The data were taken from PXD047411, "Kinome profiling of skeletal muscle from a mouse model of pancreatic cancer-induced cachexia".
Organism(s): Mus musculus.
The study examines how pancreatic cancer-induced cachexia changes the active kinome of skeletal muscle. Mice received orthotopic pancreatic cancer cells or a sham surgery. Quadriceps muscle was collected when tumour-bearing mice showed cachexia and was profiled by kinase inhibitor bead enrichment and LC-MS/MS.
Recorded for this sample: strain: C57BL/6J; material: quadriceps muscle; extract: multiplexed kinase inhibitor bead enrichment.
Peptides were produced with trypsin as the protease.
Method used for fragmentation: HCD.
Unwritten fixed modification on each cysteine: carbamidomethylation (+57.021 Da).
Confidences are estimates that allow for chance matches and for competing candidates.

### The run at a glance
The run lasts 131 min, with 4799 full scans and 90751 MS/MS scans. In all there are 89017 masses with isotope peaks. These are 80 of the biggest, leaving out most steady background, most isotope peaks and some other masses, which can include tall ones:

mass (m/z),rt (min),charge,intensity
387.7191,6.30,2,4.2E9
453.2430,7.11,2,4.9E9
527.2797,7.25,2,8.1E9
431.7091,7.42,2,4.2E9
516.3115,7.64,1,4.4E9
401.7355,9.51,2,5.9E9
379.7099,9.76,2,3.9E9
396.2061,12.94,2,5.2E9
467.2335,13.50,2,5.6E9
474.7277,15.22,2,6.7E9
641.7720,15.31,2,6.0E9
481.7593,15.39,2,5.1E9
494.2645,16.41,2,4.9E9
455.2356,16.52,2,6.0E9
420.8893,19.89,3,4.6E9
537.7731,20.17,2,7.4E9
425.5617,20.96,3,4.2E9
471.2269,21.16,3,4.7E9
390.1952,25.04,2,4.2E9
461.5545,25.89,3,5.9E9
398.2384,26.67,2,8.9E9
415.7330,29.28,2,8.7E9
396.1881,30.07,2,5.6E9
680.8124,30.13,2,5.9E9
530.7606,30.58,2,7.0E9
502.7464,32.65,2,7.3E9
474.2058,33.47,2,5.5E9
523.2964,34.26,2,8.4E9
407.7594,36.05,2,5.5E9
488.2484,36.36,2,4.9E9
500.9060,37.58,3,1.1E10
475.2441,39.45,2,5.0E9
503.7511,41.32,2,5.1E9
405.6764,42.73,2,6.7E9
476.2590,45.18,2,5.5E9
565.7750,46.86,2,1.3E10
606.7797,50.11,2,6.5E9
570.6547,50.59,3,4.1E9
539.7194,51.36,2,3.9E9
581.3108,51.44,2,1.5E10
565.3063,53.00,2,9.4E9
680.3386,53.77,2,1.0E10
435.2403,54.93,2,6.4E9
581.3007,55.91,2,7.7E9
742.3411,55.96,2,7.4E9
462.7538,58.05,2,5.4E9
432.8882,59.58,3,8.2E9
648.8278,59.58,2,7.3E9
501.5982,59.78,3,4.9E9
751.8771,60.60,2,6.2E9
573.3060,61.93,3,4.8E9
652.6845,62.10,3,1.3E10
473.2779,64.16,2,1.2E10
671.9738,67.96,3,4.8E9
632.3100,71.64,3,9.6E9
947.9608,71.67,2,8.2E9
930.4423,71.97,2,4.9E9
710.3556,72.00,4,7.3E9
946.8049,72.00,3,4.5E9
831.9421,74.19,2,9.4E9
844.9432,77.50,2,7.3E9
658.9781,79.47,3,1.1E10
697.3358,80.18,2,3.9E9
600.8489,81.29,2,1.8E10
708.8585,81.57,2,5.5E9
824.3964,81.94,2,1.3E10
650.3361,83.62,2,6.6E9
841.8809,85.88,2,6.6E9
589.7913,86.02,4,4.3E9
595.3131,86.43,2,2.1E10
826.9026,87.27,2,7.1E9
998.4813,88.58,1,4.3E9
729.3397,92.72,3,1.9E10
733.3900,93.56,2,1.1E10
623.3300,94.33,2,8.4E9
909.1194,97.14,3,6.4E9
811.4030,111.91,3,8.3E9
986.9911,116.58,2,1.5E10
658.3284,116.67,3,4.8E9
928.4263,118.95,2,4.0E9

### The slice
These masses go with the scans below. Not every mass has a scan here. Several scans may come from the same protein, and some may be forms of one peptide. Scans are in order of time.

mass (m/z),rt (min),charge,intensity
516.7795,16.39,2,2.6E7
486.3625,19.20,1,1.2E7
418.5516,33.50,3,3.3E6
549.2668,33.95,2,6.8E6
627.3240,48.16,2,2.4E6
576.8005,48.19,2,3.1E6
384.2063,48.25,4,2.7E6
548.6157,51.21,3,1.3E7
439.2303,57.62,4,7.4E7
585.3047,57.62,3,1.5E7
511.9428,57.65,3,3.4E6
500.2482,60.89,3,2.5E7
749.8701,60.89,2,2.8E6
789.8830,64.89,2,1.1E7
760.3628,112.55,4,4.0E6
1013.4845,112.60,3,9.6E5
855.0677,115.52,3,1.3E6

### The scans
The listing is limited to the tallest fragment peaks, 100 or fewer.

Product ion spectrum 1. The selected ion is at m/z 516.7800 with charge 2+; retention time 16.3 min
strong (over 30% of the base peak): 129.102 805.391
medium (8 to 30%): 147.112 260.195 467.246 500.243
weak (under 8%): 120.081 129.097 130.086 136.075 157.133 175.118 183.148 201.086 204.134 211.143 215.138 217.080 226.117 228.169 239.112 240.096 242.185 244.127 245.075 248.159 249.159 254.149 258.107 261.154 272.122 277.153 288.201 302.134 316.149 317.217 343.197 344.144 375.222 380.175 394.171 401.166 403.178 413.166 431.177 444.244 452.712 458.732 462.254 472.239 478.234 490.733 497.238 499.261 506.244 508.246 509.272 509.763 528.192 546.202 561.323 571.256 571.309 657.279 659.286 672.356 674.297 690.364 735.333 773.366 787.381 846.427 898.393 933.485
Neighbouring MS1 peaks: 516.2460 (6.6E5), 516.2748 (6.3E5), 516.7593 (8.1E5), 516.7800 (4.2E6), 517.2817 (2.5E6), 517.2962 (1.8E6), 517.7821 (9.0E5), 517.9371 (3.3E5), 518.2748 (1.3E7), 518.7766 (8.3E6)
Peptide candidates:
1. VKDEVSDLK, probability 99%
Source protein: Nebulin (Neb, A0A571BF58)
Peak annotations:
129.102	y1-H2O
130.086	y1-NH3
147.112	y1
211.143	b2-NH3
217.080	DE-CO internal
228.169	b2
242.185	y2-H2O
244.127	KD internal
245.075	DE internal
260.195	y2
277.153	b5-H2O++
302.134	VSD internal
316.149	EVS internal
343.197	b3
344.144	DEV internal
375.222	y3
431.177	DEVS internal
444.244	y4-H2O
458.732	y8-NH3++
462.254	y4
467.246	y8++
472.239	b4
561.323	y5
571.309	b5
672.356	y6-H2O
690.364	y6
773.366	b7
787.381	y7-H2O
805.391	y7
933.485	y8

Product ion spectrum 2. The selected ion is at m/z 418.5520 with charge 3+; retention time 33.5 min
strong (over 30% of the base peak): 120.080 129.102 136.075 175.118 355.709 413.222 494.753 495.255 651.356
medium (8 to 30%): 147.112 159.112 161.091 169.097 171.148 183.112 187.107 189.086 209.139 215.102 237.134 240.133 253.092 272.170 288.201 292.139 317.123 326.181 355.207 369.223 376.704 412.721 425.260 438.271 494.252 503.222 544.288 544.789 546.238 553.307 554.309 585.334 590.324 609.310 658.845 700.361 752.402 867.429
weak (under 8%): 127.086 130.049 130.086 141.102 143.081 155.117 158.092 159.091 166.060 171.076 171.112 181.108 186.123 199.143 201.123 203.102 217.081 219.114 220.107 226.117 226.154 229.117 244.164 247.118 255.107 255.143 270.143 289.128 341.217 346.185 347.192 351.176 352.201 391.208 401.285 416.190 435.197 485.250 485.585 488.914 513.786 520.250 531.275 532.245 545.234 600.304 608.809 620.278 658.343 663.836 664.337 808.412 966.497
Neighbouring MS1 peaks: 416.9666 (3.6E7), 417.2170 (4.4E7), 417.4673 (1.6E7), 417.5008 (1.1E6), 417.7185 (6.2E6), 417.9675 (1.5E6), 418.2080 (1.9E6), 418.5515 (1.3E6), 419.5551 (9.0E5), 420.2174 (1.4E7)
Peptide candidates:
1. TSVVDTPEHLR, probability 99%
Source protein: Nebulin (Neb, A0A571BF58)
Peak annotations:
158.092	y1-NH3
161.091	a2
171.076	b2-H2O
175.118	y1
189.086	b2
270.143	b3-H2O
288.201	y2
326.181	y5++
376.704	y6++
425.260	y3
651.356	y5
752.402	y6
867.429	y7
966.497	y8

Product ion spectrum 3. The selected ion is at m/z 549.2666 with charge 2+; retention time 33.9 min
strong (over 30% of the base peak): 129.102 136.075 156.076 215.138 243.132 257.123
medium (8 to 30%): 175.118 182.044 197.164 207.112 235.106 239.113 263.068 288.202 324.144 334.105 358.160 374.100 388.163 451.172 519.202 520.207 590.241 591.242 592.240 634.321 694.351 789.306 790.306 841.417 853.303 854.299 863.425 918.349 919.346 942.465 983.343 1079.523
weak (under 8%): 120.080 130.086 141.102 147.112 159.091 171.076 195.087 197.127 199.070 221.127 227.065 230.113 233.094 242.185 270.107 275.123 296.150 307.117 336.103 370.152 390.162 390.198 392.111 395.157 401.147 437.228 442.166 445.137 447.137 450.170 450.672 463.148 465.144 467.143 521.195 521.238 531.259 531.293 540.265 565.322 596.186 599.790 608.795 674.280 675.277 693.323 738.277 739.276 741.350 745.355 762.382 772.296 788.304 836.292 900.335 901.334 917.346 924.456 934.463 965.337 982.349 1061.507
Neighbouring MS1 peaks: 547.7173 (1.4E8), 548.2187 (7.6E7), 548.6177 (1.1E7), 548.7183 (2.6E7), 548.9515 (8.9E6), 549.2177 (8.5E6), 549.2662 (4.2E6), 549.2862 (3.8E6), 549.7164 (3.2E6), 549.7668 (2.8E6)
Peptide candidates:
1. YATQLMNEK, probability 90%
Source protein: Nebulin (Neb, A0A571BF58)
Peak annotations:
129.102	y1-H2O
130.086	y1-NH3
136.075	Y immonium
147.112	y1
207.112	a2
235.106	b2
390.198	y3
521.238	y4
540.265	precursor-H2O++
634.321	y5
745.355	y6-NH3
762.382	y6
863.425	y7
934.463	y8

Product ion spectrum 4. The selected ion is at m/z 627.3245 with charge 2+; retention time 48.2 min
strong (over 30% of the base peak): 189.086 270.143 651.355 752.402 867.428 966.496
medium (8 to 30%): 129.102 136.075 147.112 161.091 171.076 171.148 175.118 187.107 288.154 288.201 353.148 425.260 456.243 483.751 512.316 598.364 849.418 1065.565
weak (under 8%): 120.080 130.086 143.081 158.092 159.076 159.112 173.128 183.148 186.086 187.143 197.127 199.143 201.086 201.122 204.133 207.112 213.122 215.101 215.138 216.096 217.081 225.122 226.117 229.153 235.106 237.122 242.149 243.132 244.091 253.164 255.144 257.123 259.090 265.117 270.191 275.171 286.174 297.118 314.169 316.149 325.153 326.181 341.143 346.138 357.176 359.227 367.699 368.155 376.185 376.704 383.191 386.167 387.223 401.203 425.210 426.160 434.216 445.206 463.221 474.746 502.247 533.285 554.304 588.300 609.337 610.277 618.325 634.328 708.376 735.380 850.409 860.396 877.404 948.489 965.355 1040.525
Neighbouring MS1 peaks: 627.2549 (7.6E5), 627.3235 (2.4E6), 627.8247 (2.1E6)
The same neutral mass as scan 2, at another charge, but 15 min later. Shared peaks include scan 2's y2, y3, y5, y5++, y6, y6++, y7 and y8.
Peptide candidates:
1. TSVVDTPEHLR, probability 99%
Source protein: Nebulin (Neb, A0A571BF58)
Peak annotations:
158.092	y1-NH3
159.112	SV-CO internal
161.091	a2
171.076	b2-H2O
171.148	VV-CO internal
175.118	y1
187.107	SV internal
189.086	b2
199.143	VV internal
215.101	VD internal
217.081	DT internal
270.143	b3-H2O
270.191	y2-H2O
286.174	SVV internal
288.154	b3
288.201	y2
314.169	VVD internal
316.149	VDT internal
326.181	y5++
359.227	a4
367.699	y6-H2O++
376.704	y6++
387.223	b4
401.203	SVVD internal
425.210	y7-H2O++
425.260	y3
434.216	y7++
474.746	y8-H2O++
483.751	y8++
502.247	b5
533.285	y9++
554.304	y4
618.325	precursor-H2O++
634.328	y5-NH3
651.355	y5
735.380	y6-NH3
752.402	y6
849.418	y7-H2O
850.409	y7-NH3
867.428	y7
948.489	y8-H2O
966.496	y8
1065.565	y9

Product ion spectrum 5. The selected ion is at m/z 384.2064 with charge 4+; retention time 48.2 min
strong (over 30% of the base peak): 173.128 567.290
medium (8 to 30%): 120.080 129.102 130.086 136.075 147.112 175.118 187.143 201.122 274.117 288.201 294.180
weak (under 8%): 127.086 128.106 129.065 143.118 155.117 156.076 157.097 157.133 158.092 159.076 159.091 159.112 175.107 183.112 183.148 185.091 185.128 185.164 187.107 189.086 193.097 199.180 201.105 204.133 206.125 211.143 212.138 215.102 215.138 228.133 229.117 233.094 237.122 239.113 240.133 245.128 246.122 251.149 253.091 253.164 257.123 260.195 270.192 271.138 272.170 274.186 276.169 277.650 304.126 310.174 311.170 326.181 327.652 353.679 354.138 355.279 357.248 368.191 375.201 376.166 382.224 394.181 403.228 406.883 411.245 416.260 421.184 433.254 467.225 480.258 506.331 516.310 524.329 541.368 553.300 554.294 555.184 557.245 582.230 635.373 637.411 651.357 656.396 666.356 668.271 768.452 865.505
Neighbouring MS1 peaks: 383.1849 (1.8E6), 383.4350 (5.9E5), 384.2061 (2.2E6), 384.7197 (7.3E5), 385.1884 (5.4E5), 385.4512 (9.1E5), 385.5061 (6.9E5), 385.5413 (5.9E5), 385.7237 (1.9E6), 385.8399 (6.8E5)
Peptide candidates:
1. TTIHDTPMLLHVR, probability 90%
Source protein: Nebulin (Neb, A0A571BF58)
Peak annotations:
158.092	y1-NH3
175.107	a2
175.118	y1
185.091	b2-H2O
206.125	y3++
274.186	y2
406.883	y10+++
411.245	y3
433.254	y7++
524.329	y4
637.411	y5
666.356	y11++
768.452	y6
865.505	y7

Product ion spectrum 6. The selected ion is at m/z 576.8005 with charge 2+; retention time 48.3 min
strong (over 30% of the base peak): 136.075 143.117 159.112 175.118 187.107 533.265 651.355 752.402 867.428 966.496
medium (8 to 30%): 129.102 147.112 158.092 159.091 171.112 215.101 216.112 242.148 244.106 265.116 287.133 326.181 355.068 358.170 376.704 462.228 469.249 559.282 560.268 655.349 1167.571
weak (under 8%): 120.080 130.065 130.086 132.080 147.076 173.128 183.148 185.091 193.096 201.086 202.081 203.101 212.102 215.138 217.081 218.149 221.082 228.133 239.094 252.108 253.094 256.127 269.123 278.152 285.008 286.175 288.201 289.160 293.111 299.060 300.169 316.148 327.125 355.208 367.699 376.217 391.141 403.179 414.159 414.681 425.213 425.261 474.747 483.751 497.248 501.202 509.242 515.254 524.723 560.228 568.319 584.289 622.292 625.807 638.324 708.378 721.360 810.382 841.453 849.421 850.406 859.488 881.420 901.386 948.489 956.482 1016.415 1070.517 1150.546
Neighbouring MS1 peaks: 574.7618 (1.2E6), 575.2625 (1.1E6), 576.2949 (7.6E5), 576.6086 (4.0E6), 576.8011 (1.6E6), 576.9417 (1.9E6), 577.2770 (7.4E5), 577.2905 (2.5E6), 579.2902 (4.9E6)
Relative to scan 2, this peptide measures about 101.05 Da lighter. Shared peaks include that scan's y2, y3, y5, y5++, y6, y6++, y7 and y8.
Peptide candidates:
1. SVVDTPEHLR, probability 99%
Source protein: Nebulin (Neb, A0A571BF58)
Peak annotations:
158.092	y1-NH3
159.112	a2
175.118	y1
187.107	b2
286.175	b3
288.201	y2
316.148	VDT internal
326.181	y5++
367.699	y6-H2O++
376.704	y6++
425.213	y7-H2O++
425.261	y3
474.747	y8-H2O++
483.751	y8++
651.355	y5
752.402	y6
849.421	y7-H2O
850.406	y7-NH3
867.428	y7
948.489	y8-H2O
966.496	y8

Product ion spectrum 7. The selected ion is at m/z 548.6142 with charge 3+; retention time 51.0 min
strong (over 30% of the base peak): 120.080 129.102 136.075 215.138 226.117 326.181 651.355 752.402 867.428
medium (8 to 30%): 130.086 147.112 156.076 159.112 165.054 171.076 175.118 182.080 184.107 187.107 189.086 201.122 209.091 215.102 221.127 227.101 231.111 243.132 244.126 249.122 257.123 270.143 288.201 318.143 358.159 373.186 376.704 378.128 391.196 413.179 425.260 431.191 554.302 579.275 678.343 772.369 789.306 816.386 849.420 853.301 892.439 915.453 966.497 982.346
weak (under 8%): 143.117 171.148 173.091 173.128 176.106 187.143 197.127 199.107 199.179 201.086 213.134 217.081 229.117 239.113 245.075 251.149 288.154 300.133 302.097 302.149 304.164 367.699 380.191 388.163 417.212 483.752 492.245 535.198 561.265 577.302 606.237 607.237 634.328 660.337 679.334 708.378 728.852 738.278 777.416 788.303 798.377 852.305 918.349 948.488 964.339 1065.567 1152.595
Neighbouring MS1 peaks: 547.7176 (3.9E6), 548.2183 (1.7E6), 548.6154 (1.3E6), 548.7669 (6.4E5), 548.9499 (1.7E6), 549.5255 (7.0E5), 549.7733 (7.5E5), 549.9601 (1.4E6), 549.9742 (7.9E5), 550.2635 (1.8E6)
Compared with scan 4, this peptide measures about 390.19 Da heavier. The peaks in common include that scan's y5, y5++, y6, y6++, y7, y8, y8++ and y9. Shifted by that mass: scan 4's b2 to 579.275 (b5 here), b3 to 678.343 (b6 here), b4 to 777.416 (b7 here), b5 to 892.439 (b8 here).
Peptide candidates:
1. DKFTSVVDTPEHLR, probability 99%
Source protein: Nebulin (Neb, A0A571BF58)
Peak annotations:
120.080	F immonium
159.112	SV-CO internal
171.076	TS-H2O internal
175.118	y1
187.107	SV internal
189.086	TS internal
199.107	TP internal
213.134	y3++
215.102	VD internal
217.081	DT internal
221.127	FT-CO internal
226.117	b2-H2O
227.101	b2-NH3
231.111	FT-H2O internal
244.126	b2
249.122	FT internal
251.149	HL internal
270.143	TSV-H2O internal
288.154	TSV internal
288.201	y2
326.181	y5++
367.699	y6-H2O++
373.186	b3-H2O
376.704	y6++
380.191	EHL internal
391.196	b3
425.260	y3
483.752	y8++
492.245	b4
554.302	y4
561.265	b5-H2O
579.275	b5
634.328	y5-NH3
651.355	y5
660.337	b6-H2O
678.343	b6
752.402	y6
777.416	b7
849.420	y7-H2O
867.428	y7
892.439	b8
948.488	y8-H2O
966.497	y8
1065.567	y9
1152.595	y10

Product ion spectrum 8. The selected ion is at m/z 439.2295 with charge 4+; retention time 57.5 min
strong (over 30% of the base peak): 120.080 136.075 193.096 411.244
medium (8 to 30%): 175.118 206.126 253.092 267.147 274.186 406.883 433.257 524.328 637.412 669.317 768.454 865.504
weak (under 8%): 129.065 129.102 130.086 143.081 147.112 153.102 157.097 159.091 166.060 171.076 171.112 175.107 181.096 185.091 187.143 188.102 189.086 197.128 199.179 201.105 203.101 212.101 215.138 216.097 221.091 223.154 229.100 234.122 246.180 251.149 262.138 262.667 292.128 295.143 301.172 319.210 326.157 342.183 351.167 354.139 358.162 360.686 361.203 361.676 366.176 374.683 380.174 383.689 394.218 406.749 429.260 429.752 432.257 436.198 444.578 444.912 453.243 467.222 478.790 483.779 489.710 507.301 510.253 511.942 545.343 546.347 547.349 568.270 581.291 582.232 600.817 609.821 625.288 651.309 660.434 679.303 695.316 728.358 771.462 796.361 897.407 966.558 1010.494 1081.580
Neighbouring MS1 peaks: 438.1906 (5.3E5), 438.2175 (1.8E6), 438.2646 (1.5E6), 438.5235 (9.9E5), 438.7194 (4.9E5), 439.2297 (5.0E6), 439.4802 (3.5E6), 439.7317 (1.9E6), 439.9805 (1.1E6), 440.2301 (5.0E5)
Relative to scan 5, this peptide measures about 220.09 Da heavier. Recurring here: that scan's y3, y3++, y4, y5, y6, y7, y7++ and y10+++.
Peptide candidates:
1. GYTTIHDTPMLLHVR, probability 99%
Source protein: Nebulin (Neb, A0A571BF58)
Peak annotations:
136.075	Y immonium
175.107	TT-CO internal
175.118	y1
185.091	TT-H2O internal
187.143	TI-CO internal
193.096	a2
197.128	TI-H2O internal
201.105	PM-CO internal
203.101	TT internal
206.126	y3++
215.138	TI internal
221.091	b2
223.154	IH-CO internal
229.100	PM internal
251.149	IH internal
253.092	HD internal
262.667	y4++
274.186	y2
319.210	y5++
342.183	PML internal
354.139	HDT internal
366.176	IHD internal
394.218	y3-NH3
406.883	y10+++
411.244	y3
433.257	y7++
436.198	b8-H2O++
444.578	y11+++
444.912	y11+++ iso1
453.243	TTIH internal
467.222	TIHD internal
483.779	y8++
507.301	y4-NH3
511.942	y13+++
524.328	y4
600.817	y10-H2O++
609.821	y10++
637.412	y5
768.454	y6
865.504	y7
966.558	y8
1081.580	y9

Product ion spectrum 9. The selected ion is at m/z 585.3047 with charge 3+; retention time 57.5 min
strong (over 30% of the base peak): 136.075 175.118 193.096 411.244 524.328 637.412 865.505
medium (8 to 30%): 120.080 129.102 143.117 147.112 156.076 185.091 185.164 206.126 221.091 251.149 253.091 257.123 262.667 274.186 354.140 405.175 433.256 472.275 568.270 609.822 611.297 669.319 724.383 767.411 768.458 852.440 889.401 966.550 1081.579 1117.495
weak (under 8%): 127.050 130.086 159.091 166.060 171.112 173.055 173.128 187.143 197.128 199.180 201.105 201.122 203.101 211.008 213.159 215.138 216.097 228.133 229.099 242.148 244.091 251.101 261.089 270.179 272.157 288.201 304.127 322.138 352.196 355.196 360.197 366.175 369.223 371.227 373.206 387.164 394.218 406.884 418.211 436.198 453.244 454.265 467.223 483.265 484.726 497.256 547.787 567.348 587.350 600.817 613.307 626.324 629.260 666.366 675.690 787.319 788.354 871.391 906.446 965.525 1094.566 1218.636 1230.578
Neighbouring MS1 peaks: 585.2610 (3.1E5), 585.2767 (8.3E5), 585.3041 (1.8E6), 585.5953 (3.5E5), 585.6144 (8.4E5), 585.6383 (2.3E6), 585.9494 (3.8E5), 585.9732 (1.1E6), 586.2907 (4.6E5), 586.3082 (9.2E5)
Same neutral mass as scan 8, at another charge and at about the same time. The peaks in common include scan 8's y4++, y5, y6, y7, y7++, y8, y9 and y10++.
Peptide candidates:
1. GYTTIHDTPMLLHVR, probability 99%
Source protein: Nebulin (Neb, A0A571BF58)
Peak annotations:
136.075	Y immonium
175.118	y1
185.091	TT-H2O internal
187.143	TI-CO internal
193.096	a2
197.128	TI-H2O internal
201.105	PM-CO internal
203.101	TT internal
206.126	y3++
215.138	TI internal
221.091	b2
229.099	PM internal
251.149	IH internal
253.091	HD internal
262.667	y4++
274.186	y2
304.127	b3-H2O
322.138	b3
352.196	TIH internal
354.140	HDT internal
366.175	IHD internal
394.218	y3-NH3
405.175	b4-H2O
411.244	y3
433.256	y7++
436.198	b8-H2O++
453.244	TTIH internal
467.223	TIHD internal
484.726	b9-H2O++
524.328	y4
600.817	y10-H2O++
609.822	y10++
637.412	y5
666.366	y11++
767.411	y13++
768.458	y6
788.354	b7
865.505	y7
871.391	b8-H2O
889.401	b8
966.550	y8
1081.579	y9
1117.495	b10
1218.636	y10
1230.578	b11

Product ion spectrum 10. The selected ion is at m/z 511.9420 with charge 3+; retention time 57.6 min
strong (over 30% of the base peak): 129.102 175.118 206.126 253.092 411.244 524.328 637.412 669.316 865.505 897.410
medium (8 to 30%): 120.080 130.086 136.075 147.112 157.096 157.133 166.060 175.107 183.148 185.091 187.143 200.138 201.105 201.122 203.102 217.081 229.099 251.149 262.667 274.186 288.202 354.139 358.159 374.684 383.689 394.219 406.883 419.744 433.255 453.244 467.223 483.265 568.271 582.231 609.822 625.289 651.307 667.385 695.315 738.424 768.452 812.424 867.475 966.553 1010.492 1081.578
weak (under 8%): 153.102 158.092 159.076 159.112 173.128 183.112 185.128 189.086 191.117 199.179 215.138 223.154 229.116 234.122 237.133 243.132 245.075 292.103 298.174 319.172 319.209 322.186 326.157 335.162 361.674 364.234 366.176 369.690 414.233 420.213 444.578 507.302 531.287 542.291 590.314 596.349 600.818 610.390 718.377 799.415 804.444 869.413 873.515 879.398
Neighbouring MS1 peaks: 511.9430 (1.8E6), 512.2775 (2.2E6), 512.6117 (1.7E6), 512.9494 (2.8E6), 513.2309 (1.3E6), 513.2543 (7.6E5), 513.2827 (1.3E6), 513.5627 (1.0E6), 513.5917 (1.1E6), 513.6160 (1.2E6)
Same neutral mass as scan 5, in a different charge state, but 9 min later. The peaks in common include scan 5's y3, y3++, y4, y5, y6, y7, y7++ and y10+++.
Peptide candidates:
1. TTIHDTPMLLHVR, probability 99%
Source protein: Nebulin (Neb, A0A571BF58)
Peak annotations:
158.092	y1-NH3
175.107	a2
175.118	y1
185.091	b2-H2O
187.143	TI-CO internal
189.086	DT-CO internal
201.105	PM-CO internal
203.102	b2
206.126	y3++
215.138	TI internal
217.081	DT internal
223.154	IH-CO internal
229.099	PM internal
237.133	HV internal
251.149	IH internal
253.092	HD internal
262.667	y4++
274.186	y2
298.174	b3-H2O
319.209	y5++
326.157	b6-H2O++
335.162	b6++
354.139	HDT internal
364.234	LLH internal
366.176	IHD internal
374.684	b7-H2O++
383.689	b7++
394.219	y3-NH3
406.883	y10+++
411.244	y3
433.255	y7++
444.578	y11+++
453.244	b4
467.223	TIHD internal
507.302	y4-NH3
524.328	y4
568.271	b5
600.818	y10-H2O++
609.822	y10++
637.412	y5
651.307	b6-H2O
669.316	b6
768.452	y6
865.505	y7
869.413	a8
879.398	b8-H2O
897.410	b8
966.553	y8
1010.492	b9
1081.578	y9

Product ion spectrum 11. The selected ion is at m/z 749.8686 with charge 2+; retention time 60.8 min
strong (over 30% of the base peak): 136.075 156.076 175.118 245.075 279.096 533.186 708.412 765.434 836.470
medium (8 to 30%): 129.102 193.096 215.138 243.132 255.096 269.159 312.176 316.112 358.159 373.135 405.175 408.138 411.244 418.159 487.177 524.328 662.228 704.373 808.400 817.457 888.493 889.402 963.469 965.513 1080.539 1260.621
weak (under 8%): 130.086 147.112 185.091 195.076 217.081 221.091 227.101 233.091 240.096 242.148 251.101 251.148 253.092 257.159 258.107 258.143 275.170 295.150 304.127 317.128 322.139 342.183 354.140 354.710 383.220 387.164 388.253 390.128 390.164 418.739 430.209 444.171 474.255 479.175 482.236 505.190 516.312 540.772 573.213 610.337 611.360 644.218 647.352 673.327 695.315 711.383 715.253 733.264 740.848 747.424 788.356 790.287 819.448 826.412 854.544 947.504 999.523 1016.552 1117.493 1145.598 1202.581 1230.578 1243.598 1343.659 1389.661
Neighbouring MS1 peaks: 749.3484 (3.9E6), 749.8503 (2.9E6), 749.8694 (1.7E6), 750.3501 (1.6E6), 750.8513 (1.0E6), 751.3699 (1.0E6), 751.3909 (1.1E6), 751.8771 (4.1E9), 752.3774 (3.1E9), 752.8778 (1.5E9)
Compared with scan 8, the neutral mass is about 255.17 Da lighter. Recurring here: that scan's b2. Shifted by that mass: scan 8's y3 to 156.076 (y1 here), y4 to 269.159 (y2 here), y7 to 610.337 (y5 here), y8 to 711.383 (y6 here), y9 to 826.412 (y7 here).
Peptide candidates:
1. GYTTIHDTPMLLH, probability 99%
Source protein: Nebulin (Neb, A0A571BF58)
Peak annotations:
136.075	Y immonium
156.076	y1
193.096	a2
221.091	b2
251.148	y2-H2O
269.159	y2
304.127	b3-H2O
322.139	b3
342.183	PML internal
354.140	HDT internal
405.175	b4-H2O
482.236	y8++
610.337	y5
673.327	b6
711.383	y6
788.356	b7
808.400	y7-H2O
826.412	y7
889.402	b8
963.469	y8
1117.493	b10
1202.581	a11
1230.578	b11
1343.659	b12

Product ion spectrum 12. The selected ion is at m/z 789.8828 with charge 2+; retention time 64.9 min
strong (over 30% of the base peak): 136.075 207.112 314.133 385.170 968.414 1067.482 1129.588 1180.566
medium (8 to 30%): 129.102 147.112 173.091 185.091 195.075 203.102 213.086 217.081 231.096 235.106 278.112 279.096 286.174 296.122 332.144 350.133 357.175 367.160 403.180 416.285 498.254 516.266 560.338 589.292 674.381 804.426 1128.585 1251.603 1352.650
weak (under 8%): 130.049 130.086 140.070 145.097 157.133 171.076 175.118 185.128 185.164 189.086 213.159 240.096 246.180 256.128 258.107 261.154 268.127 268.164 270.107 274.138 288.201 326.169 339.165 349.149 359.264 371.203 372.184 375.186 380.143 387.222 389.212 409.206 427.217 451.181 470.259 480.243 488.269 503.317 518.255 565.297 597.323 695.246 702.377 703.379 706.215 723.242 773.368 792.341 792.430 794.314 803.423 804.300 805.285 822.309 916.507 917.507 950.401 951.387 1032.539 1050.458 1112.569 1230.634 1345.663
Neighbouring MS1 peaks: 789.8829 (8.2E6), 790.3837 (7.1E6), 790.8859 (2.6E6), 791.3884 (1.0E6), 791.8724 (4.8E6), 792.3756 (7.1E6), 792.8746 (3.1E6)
Peptide candidates:
1. AYDTPDLTLAEQNK, probability 99%
Source protein: Nebulin (Neb, A0A571BF58)
Peak annotations:
129.102	y1-H2O
130.086	y1-NH3
136.075	Y immonium
147.112	y1
207.112	a2
235.106	b2
261.154	y2
350.133	b3
371.203	y3-H2O
372.184	y3-NH3
389.212	y3
451.181	b4
516.266	y9++
518.255	y4
589.292	y5
702.377	y6
803.423	y7
916.507	y8
1128.585	y10

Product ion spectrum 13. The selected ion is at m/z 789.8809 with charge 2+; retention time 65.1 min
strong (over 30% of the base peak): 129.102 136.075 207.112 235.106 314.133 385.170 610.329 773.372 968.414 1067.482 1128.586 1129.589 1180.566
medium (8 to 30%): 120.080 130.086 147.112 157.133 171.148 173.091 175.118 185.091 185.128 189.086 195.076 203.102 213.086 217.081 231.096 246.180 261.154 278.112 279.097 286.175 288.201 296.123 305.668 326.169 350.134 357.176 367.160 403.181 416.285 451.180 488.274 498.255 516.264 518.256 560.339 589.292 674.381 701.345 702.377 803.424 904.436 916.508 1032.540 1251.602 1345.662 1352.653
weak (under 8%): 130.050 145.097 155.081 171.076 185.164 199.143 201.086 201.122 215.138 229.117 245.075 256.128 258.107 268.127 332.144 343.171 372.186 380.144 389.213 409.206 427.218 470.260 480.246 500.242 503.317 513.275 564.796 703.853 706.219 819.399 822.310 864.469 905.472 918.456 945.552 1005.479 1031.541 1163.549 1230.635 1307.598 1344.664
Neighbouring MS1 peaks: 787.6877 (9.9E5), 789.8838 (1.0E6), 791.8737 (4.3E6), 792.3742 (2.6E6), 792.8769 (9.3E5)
Same precursor as scan 12 and at about the same time. Shared peaks include that scan's y3, y4, y5, y6, y7, y8, y9++ and y10.
Peptide candidates:
1. AYDTPDLTLAEQNK, probability 99%
Source protein: Nebulin (Neb, A0A571BF58)
Peak annotations:
129.102	y1-H2O
130.086	y1-NH3
136.075	Y immonium
147.112	y1
207.112	a2
235.106	b2
261.154	y2
286.175	TLA internal
296.123	DTP-H2O internal
314.133	DTP internal
326.169	PDL internal
350.134	b3
372.186	y3-NH3
380.144	YDT internal
389.213	y3
427.218	TPDL internal
451.180	b4
500.242	y4-H2O
516.264	y9++
518.256	y4
564.796	y10++
589.292	y5
702.377	y6
803.424	y7
916.508	y8
1031.541	y9
1128.586	y10
1129.589	y10 iso1
1344.664	y12
1345.662	y12 iso1

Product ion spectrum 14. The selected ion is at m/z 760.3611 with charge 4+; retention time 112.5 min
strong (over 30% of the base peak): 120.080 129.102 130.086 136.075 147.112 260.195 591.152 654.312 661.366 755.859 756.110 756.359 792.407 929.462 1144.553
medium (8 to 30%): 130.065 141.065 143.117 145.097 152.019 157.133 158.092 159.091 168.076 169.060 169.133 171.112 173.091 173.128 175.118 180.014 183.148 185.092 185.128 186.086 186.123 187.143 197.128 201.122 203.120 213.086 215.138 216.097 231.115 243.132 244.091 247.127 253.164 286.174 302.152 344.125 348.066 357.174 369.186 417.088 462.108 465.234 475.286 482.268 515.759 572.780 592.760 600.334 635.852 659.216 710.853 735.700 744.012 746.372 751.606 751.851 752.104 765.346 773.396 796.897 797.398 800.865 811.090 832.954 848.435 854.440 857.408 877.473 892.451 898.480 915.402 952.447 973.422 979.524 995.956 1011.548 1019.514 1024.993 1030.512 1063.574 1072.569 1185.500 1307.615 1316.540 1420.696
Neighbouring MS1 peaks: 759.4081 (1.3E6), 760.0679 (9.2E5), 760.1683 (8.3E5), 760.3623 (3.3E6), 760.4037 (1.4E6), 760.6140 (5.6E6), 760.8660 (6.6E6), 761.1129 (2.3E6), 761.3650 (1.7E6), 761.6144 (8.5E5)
Peptide candidates:
1. QGCN[+0.9840]EILRPDM[+15.9949]LTALYNTHMWSQIK as its M+2 isotope, probability 85%
Source protein: Nebulin (Neb, A0A571BF58)
Peak annotations:
129.102	y1-H2O
130.086	y1-NH3
136.075	Y immonium
147.112	y1
158.092	a2
159.091	W immonium
168.076	b2-H2O
169.060	b2-NH3
186.086	b2
260.195	y2
286.174	LTA internal
369.186	RPD internal
465.234	y7++
475.286	y4
482.268	LRPD internal
515.759	y8++
572.780	y9++
654.312	y10++
661.366	y5
710.853	y11++
746.372	y12++
792.407	y6
796.897	y13++
797.398	y13++ iso1
929.462	y7
1030.512	y8
1144.553	y9
1307.615	y10
1420.696	y11

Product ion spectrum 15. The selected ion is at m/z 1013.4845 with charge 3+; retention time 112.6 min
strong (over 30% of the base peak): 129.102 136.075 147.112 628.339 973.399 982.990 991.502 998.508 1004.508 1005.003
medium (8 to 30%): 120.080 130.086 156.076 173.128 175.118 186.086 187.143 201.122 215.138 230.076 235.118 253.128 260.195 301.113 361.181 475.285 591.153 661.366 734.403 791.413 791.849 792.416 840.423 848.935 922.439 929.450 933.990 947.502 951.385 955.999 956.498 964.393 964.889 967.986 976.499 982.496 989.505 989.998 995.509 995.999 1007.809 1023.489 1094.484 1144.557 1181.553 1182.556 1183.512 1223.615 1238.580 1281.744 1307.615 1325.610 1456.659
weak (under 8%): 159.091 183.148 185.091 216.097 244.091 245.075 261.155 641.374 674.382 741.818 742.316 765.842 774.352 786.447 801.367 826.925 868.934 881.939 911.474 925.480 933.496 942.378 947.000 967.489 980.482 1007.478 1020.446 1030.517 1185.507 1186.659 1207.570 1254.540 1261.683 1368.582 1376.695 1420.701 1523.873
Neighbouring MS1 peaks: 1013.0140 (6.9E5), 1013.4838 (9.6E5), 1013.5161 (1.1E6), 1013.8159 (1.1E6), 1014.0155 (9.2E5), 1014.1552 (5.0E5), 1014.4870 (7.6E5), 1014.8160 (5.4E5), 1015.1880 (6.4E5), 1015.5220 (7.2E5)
Peptide candidates:
1. QGCN[+0.9840]EILRPDM[+15.9949]LTALYNTHMWSQIK as its M+2 isotope, probability 45%
2. QGCNEILRPDM[+15.9949]LTALYNTHMWSQIK as its M+3 isotope, probability 35%
3. QGCNEILRP[+15.9949]DMLTALYNTHMWSQIK as its M+3 isotope, probability 5%
Source protein: Nebulin (Neb, A0A571BF58)
Peak annotations, taking the likeliest candidate:
129.102	y1-H2O
130.086	y1-NH3
136.075	Y immonium
147.112	y1
159.091	W immonium
186.086	b2
260.195	y2
475.285	y4
661.366	y5
1030.517	y8
1144.557	y9
1307.615	y10
1420.701	y11

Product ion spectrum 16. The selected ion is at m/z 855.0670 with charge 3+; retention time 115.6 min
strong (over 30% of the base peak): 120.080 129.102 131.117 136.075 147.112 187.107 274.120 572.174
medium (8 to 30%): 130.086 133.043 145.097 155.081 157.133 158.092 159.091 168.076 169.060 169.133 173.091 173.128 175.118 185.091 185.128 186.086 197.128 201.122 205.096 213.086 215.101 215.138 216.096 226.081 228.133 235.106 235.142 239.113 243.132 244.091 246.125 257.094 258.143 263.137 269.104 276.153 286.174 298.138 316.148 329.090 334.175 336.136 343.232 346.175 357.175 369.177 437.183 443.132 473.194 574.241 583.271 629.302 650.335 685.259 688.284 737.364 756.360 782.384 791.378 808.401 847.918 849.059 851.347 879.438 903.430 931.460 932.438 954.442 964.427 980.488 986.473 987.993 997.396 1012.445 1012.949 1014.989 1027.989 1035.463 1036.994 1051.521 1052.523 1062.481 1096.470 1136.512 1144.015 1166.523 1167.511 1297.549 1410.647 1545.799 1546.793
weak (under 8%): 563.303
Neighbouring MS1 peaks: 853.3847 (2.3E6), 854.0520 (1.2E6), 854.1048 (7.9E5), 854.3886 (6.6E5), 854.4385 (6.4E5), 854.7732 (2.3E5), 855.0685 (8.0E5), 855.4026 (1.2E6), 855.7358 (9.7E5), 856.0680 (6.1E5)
Peptide candidates:
1. QGCNEILRPDMLTALYNTHMW, probability 99%
Source protein: Nebulin (Neb, A0A571BF58)
Peak annotations:
133.043	C(cam) immonium
136.075	Y immonium
158.092	a2
159.091	W immonium
168.076	b2-H2O
169.060	b2-NH3
186.086	b2
205.096	y1
286.174	LTA internal
329.090	b3-NH3
336.136	y2
346.175	MLT internal
357.175	NEI internal
443.132	b4-NH3
473.194	y3
572.174	b5-NH3
574.241	y4
583.271	b10-H2O++
685.259	b6-NH3
688.284	y5
791.378	b14-H2O++
847.918	b15-H2O++
849.059	precursor-H2O+++
851.347	y6
931.460	y15++
954.442	b8-NH3
964.427	y7
986.473	b17-H2O++
987.993	y16++
1035.463	y8
1036.994	b18-H2O++
1052.523	y17++
1136.512	y9
1166.523	b10-NH3
1297.549	b11-NH3
1410.647	b12-NH3

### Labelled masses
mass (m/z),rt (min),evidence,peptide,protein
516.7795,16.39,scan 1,VKDEVSDLK,Neb
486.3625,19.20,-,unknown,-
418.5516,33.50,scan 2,TSVVDTPEHLR,Neb
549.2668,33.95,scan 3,YATQLMNEK,Neb
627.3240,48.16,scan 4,TSVVDTPEHLR,Neb
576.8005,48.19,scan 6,SVVDTPEHLR,Neb
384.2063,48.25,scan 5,TTIHDTPMLLHVR,Neb
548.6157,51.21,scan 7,DKFTSVVDTPEHLR,Neb
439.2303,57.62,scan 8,GYTTIHDTPMLLHVR,Neb
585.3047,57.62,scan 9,GYTTIHDTPMLLHVR,Neb
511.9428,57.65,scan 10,TTIHDTPMLLHVR,Neb
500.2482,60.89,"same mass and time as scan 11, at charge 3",GYTTIHDTPMLLH,Neb
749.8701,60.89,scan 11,GYTTIHDTPMLLH,Neb
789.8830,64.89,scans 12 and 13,AYDTPDLTLAEQNK,Neb
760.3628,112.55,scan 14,QGCN[+0.9840]EILRPDM[+15.9949]LTALYNTHMWSQIK as its M+2 isotope,Neb
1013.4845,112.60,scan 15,QGCN[+0.9840]EILRPDM[+15.9949]LTALYNTHMWSQIK as its M+2 isotope (modification uncertain),Neb
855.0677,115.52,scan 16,QGCNEILRPDMLTALYNTHMW,Neb

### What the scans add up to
- Scans 1, 2, 3, 4, 5, 6, 7, 8, 9, 10, 11, 12, 13, 14, 15 and 16: 11 peptides of Nebulin (Neb, A0A571BF58). These scans cover residues 6074-6087, 6120-6128, 6175-6199, 6209-6222, 6246-6260 and 6262-6270 of its 7523 residues.